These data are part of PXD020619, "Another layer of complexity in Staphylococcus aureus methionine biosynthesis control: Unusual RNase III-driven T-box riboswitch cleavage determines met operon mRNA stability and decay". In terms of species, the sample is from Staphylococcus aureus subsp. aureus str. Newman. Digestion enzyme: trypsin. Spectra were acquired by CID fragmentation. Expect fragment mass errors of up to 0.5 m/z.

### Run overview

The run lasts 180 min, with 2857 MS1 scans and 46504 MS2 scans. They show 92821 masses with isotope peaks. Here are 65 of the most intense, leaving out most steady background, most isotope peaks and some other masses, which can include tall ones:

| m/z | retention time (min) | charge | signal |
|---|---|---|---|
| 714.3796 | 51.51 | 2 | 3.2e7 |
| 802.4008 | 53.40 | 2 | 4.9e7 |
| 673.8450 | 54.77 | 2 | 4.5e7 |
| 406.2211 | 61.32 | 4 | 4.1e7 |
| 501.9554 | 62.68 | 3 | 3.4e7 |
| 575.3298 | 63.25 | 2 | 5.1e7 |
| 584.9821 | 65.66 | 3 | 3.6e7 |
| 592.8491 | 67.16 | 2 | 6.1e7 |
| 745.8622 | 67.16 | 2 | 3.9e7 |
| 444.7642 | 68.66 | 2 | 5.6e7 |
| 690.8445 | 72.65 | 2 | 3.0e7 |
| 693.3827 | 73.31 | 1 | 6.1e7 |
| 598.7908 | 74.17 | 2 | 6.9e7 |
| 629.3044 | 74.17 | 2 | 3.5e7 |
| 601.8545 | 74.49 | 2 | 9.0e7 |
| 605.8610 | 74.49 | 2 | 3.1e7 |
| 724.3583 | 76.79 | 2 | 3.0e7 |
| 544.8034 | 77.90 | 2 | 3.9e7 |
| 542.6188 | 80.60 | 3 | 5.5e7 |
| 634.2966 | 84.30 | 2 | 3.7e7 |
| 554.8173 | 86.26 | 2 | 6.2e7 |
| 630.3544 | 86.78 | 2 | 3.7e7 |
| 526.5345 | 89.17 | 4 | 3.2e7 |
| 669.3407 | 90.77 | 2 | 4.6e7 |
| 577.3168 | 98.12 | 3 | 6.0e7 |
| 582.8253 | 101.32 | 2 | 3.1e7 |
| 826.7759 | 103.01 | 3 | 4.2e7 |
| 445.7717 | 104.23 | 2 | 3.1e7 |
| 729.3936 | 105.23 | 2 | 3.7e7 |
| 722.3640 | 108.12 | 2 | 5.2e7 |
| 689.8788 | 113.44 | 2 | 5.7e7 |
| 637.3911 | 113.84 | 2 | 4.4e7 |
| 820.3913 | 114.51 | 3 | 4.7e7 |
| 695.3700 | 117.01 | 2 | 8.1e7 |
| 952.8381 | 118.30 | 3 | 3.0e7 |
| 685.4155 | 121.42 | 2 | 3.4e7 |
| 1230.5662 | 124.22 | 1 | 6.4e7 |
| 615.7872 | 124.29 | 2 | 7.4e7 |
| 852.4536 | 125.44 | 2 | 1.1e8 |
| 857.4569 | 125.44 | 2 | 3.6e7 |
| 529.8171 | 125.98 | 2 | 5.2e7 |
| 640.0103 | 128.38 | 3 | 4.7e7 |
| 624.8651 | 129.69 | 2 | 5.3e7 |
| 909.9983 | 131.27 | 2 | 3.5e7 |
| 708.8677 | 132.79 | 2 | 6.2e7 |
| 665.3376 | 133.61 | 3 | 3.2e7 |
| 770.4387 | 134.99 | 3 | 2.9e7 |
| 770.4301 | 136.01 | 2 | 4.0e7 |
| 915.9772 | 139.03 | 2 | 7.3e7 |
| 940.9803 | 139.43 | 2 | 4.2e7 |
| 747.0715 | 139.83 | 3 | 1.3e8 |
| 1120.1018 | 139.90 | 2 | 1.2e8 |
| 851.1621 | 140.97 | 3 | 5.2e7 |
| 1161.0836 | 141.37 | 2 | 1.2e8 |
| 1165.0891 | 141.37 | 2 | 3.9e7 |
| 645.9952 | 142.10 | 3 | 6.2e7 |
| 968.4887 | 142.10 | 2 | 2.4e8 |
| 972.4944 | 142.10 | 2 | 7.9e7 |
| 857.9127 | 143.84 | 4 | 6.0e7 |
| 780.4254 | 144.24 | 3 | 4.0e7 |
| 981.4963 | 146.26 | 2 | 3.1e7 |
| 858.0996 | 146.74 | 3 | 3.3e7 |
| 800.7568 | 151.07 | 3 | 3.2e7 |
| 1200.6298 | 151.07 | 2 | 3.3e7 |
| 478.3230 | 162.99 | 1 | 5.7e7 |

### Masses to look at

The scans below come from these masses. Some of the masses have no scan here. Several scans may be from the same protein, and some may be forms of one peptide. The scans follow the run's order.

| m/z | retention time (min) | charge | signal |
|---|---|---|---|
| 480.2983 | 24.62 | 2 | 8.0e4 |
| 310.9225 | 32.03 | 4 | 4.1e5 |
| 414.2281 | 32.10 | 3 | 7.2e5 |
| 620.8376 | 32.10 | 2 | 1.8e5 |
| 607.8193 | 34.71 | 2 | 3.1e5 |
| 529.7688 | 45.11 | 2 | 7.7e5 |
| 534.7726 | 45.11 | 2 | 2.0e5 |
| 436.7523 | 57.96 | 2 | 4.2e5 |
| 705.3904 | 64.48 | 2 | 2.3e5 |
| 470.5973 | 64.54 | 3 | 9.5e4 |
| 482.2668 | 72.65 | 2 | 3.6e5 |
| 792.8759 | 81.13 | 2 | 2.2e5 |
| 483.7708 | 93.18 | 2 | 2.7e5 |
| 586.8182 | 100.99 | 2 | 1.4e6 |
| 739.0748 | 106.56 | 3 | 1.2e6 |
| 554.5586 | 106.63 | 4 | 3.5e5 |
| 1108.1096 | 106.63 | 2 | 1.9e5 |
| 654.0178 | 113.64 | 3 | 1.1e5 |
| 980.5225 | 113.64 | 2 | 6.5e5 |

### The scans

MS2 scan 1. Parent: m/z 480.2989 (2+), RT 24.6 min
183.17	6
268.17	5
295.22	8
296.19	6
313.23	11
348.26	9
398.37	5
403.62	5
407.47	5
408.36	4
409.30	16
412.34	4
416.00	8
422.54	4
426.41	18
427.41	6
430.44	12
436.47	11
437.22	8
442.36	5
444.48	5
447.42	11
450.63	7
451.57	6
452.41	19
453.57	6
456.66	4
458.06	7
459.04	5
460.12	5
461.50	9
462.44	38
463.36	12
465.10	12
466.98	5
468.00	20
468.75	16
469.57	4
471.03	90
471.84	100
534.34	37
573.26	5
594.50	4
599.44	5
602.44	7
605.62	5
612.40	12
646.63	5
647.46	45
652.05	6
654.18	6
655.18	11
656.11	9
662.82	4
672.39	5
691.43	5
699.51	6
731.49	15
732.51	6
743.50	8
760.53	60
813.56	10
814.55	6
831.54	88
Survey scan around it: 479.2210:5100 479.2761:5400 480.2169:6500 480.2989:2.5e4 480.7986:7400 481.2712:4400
Identified fragments: 348.26 is y3, 447.42 is y4, 534.34 is y5, 647.46 is y6, 760.53 is y7, 831.54 is y8, 313.23 is b3, 426.41 is b4, 612.40 is b6, 699.51 is b7, 813.56 is b8, 743.50 is y7-NH3, 183.17 is b2-NH3, 295.22 is b3-H2O, 409.30 is b4-NH3, 594.50 is b6-H2O, 471.03 is parent-H2O^2, 427.41 is b4 isotope
Top candidate: KAILSVSNK
Posterior probability: 99%
Runners-up: none in contention

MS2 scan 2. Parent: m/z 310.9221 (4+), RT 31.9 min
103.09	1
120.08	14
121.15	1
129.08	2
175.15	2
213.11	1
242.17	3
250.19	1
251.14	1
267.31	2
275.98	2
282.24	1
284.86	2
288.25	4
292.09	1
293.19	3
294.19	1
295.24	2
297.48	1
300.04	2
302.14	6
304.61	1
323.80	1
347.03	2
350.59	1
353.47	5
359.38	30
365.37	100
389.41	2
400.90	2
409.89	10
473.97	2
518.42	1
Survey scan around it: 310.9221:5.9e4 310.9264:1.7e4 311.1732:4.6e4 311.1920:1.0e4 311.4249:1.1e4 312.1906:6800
Identified fragments: 175.15 is y1, 288.25 is y2, 389.41 is y3, 409.89 is y7^2, 473.97 is y8^2, 365.37 is y9^3, 400.90 is y7-H2O^2, 359.38 is y9-H2O^3, 267.31 is a2, 120.08 is Imm-F
Top candidate: FFKGDKETLR
Posterior probability: 99%
Runners-up: none in contention

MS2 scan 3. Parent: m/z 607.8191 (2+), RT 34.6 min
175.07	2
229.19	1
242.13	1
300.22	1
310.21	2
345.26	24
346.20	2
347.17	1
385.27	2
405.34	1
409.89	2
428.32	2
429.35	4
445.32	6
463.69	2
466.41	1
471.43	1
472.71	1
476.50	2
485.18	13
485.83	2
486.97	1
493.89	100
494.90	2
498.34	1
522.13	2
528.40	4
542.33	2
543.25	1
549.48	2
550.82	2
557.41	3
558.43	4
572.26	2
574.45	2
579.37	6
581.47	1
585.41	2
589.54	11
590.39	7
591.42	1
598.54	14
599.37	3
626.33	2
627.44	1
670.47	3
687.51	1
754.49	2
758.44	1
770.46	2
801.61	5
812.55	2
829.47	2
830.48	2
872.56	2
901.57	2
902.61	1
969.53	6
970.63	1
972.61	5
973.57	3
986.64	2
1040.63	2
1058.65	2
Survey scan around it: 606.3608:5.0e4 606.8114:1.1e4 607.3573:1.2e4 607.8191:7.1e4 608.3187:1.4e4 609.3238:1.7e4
Identified fragments: 445.32 is y3, 986.64 is y8, 493.89 is y8^2, 558.43 is y9^2, 528.40 is b5, 1040.63 is b9, 428.32 is y3-NH3, 557.41 is y4-NH3, 670.47 is y5-NH3, 801.61 is y6-NH3, 969.53 is y8-NH3, 485.18 is y8-H2O^2, 598.54 is parent-H2O^2, 970.63 is y8-NH3 isotope
Top candidate: VEPAMIENRR
Posterior probability: 99%
Runners-up: none in contention

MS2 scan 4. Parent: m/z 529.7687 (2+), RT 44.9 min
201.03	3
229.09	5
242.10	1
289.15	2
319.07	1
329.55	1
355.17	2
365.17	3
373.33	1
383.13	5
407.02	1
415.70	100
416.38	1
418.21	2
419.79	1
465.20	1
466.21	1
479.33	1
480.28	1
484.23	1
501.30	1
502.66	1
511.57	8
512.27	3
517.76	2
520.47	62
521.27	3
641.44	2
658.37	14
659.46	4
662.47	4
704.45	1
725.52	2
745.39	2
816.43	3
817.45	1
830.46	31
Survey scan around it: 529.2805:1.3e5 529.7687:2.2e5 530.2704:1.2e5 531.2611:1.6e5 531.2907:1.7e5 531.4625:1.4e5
Identified fragments: 418.21 is y3, 662.47 is y5, 830.46 is y7, 415.70 is y7^2, 229.09 is b2, 201.03 is a2, 520.47 is parent-H2O^2
Top candidate: VEPAMIENR
Posterior probability: 99%
Runners-up: none in contention

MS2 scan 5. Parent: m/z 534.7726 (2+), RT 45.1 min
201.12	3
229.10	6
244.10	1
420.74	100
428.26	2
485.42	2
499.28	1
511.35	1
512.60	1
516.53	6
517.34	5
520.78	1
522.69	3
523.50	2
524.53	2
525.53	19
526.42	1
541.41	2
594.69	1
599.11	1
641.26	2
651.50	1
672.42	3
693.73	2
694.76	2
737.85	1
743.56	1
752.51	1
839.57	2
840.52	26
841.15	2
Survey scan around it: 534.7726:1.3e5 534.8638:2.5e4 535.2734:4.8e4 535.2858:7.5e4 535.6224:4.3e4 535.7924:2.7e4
Compared with scan 4, this peptide measures about 10.01 Da heavier. Recurring here: that scan's b2. Moved by the same mass, divided by the ion's charge: scan 4's y3 to 428.26, y5 to 672.42, y7 to 840.52, y7^2 to 420.74.
Identified fragments: 428.26 is y3, 672.42 is y5, 840.52 is y7, 420.74 is y7^2, 229.10 is b2, 201.12 is a2, 525.53 is parent-H2O^2
Top candidate: VEPAMIENR(+10)
Posterior probability: 99%
Runners-up: none in contention

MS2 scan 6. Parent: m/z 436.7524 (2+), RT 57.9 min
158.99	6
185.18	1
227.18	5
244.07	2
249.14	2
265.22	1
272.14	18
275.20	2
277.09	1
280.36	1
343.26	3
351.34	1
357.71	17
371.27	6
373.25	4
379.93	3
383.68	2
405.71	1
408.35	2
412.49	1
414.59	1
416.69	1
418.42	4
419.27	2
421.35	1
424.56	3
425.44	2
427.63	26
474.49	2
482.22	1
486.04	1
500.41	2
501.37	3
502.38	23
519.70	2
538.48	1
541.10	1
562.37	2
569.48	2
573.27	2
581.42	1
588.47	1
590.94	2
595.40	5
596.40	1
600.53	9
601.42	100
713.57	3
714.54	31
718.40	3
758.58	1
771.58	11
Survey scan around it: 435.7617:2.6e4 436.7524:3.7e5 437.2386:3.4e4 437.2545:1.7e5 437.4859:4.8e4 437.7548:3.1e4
Identified fragments: 373.25 is y3, 502.38 is y4, 601.42 is y5, 714.54 is y6, 357.71 is y6^2, 771.58 is y7, 158.99 is b2, 272.14 is b3, 371.27 is b4, 718.40 is b7, 343.26 is a4, 427.63 is parent-H2O^2
Top candidate: TGIVEFAK(+8)
Posterior probability: 99%
Runners-up: none in contention

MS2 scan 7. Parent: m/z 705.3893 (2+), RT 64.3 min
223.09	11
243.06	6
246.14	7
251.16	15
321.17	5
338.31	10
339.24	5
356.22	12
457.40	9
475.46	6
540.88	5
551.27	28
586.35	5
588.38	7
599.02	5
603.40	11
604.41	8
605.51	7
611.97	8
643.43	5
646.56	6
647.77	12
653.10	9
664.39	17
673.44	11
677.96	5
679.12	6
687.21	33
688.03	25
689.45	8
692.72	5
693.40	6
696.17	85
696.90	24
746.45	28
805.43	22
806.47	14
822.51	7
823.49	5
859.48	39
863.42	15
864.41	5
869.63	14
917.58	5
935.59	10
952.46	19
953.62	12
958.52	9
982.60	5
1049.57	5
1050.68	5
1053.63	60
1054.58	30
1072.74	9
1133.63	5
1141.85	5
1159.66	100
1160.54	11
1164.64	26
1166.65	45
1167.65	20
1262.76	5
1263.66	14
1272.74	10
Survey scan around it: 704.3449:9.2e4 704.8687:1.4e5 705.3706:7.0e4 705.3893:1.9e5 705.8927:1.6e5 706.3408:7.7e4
Identified fragments: 246.14 is y2, 475.46 is y4, 588.38 is y5, 689.45 is y6, 746.45 is y7, 859.48 is y8, 958.52 is y9, 1072.74 is y10, 1159.66 is y11, 1272.74 is y12, 251.16 is b2, 338.31 is b3, 551.27 is b5, 664.39 is b6, 822.51 is b8, 935.59 is b9, 1049.57 is b10, 1164.64 is b11, 1263.66 is b12, 321.17 is b3-NH3, 805.43 is b8-NH3, 917.58 is b9-H2O, 223.09 is a2, 693.40 is a7, 696.17 is parent-H2O^2, 806.47 is b8-NH3 isotope, 1160.54 is y11 isotope
Top candidate: HISNVLGTINDVK
Posterior probability: 99%
Runners-up: none in contention

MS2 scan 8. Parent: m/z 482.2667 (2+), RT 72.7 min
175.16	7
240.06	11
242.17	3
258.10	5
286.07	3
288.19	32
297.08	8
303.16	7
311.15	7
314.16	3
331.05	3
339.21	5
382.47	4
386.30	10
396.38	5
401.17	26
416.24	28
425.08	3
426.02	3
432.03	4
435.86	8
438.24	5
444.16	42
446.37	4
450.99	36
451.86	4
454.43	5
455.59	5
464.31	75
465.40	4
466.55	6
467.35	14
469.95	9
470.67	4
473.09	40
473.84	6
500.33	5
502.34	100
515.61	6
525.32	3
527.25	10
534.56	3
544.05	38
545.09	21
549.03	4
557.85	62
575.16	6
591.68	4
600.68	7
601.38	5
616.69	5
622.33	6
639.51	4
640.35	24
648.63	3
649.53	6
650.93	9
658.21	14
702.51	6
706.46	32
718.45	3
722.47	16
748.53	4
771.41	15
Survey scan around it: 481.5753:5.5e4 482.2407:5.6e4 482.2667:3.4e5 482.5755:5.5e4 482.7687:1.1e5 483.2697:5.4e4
Identified fragments: 175.16 is y1, 288.19 is y2, 401.17 is y3, 502.34 is y4, 649.53 is y5, 706.46 is y6, 258.10 is b2, 240.06 is b2-H2O, 297.08 is b3-H2O, 444.16 is b4-H2O, 658.21 is b6-H2O, 771.41 is b7-H2O, 473.09 is parent-H2O^2
Top candidate: EQGFTILR
Posterior probability: 95%
Runners-up: none in contention

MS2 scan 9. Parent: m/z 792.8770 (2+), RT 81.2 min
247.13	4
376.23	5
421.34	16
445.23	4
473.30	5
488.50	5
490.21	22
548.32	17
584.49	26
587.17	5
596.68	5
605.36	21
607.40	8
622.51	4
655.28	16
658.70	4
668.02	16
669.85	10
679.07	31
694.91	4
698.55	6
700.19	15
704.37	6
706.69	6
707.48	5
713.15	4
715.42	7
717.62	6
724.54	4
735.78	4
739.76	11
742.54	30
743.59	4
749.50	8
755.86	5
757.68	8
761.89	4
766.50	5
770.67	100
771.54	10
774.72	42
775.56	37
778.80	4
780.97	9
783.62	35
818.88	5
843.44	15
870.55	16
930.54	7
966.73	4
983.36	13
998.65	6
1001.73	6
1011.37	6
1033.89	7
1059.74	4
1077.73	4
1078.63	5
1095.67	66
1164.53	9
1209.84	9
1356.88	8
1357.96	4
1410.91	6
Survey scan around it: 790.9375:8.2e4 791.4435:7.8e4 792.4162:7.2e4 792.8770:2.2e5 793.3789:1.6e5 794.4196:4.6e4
Identified fragments: 421.34 is y3, 584.49 is y4, 655.28 is y5, 742.54 is y6, 870.55 is y7, 998.65 is y8, 1095.67 is y9, 548.32 is y9^2, 1209.84 is y10, 605.36 is y10^2, 669.85 is y11^2, 247.13 is b2, 376.23 is b3, 490.21 is b4, 587.17 is b5, 715.42 is b6, 843.44 is b7, 930.54 is b8, 1164.53 is b10, 1410.91 is b12, 724.54 is y6-H2O, 1077.73 is y9-H2O, 1078.63 is y9-NH3, 473.30 is b4-NH3, 983.36 is b9-H2O, 783.62 is parent-H2O^2, 743.59 is y6 isotope
Top candidate: (+26)-YGENPQQSAYFVR
Posterior probability: 85%
Runners-up: none in contention

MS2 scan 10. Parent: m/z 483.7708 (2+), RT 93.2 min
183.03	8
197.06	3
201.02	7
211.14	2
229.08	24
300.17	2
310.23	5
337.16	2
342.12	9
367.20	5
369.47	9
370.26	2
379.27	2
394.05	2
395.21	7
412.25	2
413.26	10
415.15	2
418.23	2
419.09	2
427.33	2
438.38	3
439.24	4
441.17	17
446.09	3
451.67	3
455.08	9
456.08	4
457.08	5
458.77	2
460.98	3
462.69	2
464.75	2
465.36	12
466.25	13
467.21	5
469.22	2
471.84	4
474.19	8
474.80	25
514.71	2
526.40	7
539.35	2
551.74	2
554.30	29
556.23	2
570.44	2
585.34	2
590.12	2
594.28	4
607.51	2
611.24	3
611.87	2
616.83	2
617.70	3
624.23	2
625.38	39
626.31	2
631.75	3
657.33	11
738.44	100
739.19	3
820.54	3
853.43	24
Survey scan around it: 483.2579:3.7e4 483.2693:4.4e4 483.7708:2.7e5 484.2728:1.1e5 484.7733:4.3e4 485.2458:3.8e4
Identified fragments: 310.23 is y2, 441.17 is y3, 554.30 is y4, 625.38 is y5, 738.44 is y6, 853.43 is y7, 229.08 is b2, 342.12 is b3, 413.26 is b4, 526.40 is b5, 657.33 is b6, 820.54 is b7, 211.14 is b2-H2O, 395.21 is b4-H2O, 201.02 is a2, 474.80 is parent-H2O^2, 626.31 is y5 isotope
Top candidate: LDLALMYK
Posterior probability: 99%
Runners-up: none in contention

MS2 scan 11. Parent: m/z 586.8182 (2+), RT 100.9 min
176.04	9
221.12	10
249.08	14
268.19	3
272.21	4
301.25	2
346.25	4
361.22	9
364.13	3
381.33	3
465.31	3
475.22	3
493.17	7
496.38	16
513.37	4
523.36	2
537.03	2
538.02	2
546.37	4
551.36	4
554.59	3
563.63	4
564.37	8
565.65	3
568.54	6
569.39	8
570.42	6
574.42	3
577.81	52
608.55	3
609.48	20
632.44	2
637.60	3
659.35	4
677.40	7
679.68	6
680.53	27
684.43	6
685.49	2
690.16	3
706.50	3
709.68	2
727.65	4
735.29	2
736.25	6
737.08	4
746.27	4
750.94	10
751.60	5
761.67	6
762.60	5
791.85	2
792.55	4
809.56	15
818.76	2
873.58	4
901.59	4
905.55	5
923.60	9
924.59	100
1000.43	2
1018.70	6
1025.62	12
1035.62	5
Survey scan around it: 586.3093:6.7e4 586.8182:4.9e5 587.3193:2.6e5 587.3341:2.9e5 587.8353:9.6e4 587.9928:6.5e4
Identified fragments: 268.19 is y2, 381.33 is y3, 496.38 is y4, 609.48 is y5, 680.53 is y6, 809.56 is y7, 924.59 is y8, 1025.62 is y9, 513.37 is y9^2, 249.08 is b2, 364.13 is b3, 493.17 is b4, 564.37 is b5, 677.40 is b6, 905.55 is b8, 1018.70 is b9, 346.25 is b3-H2O, 475.22 is b4-H2O, 546.37 is b5-H2O, 659.35 is b6-H2O, 221.12 is a2, 465.31 is a4, 577.81 is parent-H2O^2
Top candidate: FTDEALDILK(+8)
Posterior probability: 99%
Runners-up: none in contention

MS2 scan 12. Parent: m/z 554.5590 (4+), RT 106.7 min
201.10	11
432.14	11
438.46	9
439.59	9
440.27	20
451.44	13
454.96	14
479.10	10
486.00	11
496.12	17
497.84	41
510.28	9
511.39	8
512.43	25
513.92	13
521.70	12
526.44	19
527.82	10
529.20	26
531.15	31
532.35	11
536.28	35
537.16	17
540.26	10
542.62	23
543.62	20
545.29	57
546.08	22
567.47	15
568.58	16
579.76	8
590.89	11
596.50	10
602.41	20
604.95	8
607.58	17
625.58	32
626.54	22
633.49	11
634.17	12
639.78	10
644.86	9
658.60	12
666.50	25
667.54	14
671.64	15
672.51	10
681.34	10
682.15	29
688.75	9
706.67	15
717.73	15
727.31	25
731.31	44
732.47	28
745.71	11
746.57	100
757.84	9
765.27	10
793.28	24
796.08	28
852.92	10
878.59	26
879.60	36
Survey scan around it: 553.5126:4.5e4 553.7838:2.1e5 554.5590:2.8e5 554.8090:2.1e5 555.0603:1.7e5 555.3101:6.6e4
Identified fragments: 512.43 is y4, 625.58 is y5, 479.10 is b9^2, 536.28 is b10^2, 682.15 is b12^2, 746.57 is b13^2, 796.08 is b14^2, 531.15 is b14^3
Top candidate: HVTTIVHPADYQEVLTLLR(+10)
Posterior probability: 95%
Runners-up: none in contention

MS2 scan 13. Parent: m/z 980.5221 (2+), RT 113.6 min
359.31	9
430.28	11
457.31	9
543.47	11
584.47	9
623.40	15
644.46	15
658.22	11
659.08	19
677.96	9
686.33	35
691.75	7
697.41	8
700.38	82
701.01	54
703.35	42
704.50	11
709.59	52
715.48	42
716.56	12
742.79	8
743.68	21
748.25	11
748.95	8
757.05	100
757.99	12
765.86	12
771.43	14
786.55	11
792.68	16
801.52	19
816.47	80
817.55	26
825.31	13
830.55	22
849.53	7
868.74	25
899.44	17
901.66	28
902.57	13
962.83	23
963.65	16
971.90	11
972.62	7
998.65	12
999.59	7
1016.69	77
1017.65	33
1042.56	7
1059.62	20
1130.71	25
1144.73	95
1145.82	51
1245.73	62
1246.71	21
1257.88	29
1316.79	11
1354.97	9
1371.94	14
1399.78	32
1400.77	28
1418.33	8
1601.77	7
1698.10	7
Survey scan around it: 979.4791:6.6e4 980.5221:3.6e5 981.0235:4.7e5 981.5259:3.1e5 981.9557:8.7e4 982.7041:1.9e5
Identified fragments: 359.31 is y3, 430.28 is y4, 543.47 is y5, 644.46 is y6, 715.48 is y7, 830.55 is y8, 901.66 is y9, 1016.69 is y10, 1144.73 is y11, 1257.88 is y12, 1371.94 is y13, 743.68 is y14^2, 825.31 is y15^2, 868.74 is y16^2, 703.35 is b6, 816.47 is b7, 1059.62 is b9, 1130.71 is b10, 1245.73 is b11, 623.40 is b11^2, 1316.79 is b12, 659.08 is b12^2, 709.59 is b13^2, 1601.77 is b15, 801.52 is b15^2, 998.65 is y10-H2O, 457.31 is b4-H2O, 1042.56 is b9-NH3, 1399.78 is b13-H2O, 1698.10 is b16-NH3, 686.33 is b6-NH3 or y13^2, 971.90 is parent-H2O^2, 704.50 is b6 isotope, 716.56 is y7 isotope, 817.55 is b7 isotope, 902.57 is y9 isotope, 1017.65 is y10 isotope, 1145.82 is y11 isotope, 1246.71 is b11 isotope
Top candidate: (pyro)-QLSYNNIKDADATLALVK
Posterior probability: 99%
Runners-up: none in contention

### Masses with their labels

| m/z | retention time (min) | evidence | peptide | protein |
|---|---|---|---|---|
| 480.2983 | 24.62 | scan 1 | KAILSVSNK | purH |
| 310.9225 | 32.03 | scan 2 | FFKGDKETLR | purH |
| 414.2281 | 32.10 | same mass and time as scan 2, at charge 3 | FFKGDKETLR | purH |
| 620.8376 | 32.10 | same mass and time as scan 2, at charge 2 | FFKGDKETLR | purH |
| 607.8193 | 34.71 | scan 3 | VEPAMIENRR | efp |
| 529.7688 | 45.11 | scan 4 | VEPAMIENR | efp |
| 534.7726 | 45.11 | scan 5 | VEPAMIENR(+10) | efp |
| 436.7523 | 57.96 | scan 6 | TGIVEFAK(+8) | purH |
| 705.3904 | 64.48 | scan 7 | HISNVLGTINDVK | csd |
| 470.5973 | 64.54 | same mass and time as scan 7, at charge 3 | HISNVLGTINDVK | csd |
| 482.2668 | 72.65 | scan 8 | EQGFTILR | Acetyltransferase, GNAT family protein (A0A0H3KES2) |
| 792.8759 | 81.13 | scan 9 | (+26)-YGENPQQSAYFVR | purH |
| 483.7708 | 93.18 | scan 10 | LDLALMYK | Acetyltransferase, GNAT family protein (A0A0H3KES2) |
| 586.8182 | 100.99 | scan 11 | FTDEALDILK(+8) | purH |
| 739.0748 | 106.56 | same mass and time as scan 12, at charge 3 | HVTTIVHPADYQEVLTLLR(+10) | purH |
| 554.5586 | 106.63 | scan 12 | HVTTIVHPADYQEVLTLLR(+10) | purH |
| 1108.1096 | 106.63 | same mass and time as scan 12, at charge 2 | HVTTIVHPADYQEVLTLLR(+10) | purH |
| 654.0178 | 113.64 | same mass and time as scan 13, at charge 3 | (pyro)-QLSYNNIKDADATLALVK | purH |
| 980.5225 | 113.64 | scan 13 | (pyro)-QLSYNNIKDADATLALVK | purH |

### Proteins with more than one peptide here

- Scans 1, 2, 6, 9, 11, 12 and 13: 7 peptides of Bifunctional purine biosynthesis protein PurH (purH, A6QFT1). These scans cover residues 3-19, 139-157, 187-209, 227-244 and 315-324 of its 492 residues.
- Scans 3, 4 and 5: 2 peptides of Elongation factor P (efp, A6QH73). These scans cover residues 60-69 of its 185 residues.
- Scans 8 and 10: 2 peptides of Acetyltransferase, GNAT family protein (NWMN_0574, A0A0H3KES2). These scans cover residues 131-138 and 149-156 of its 158 residues.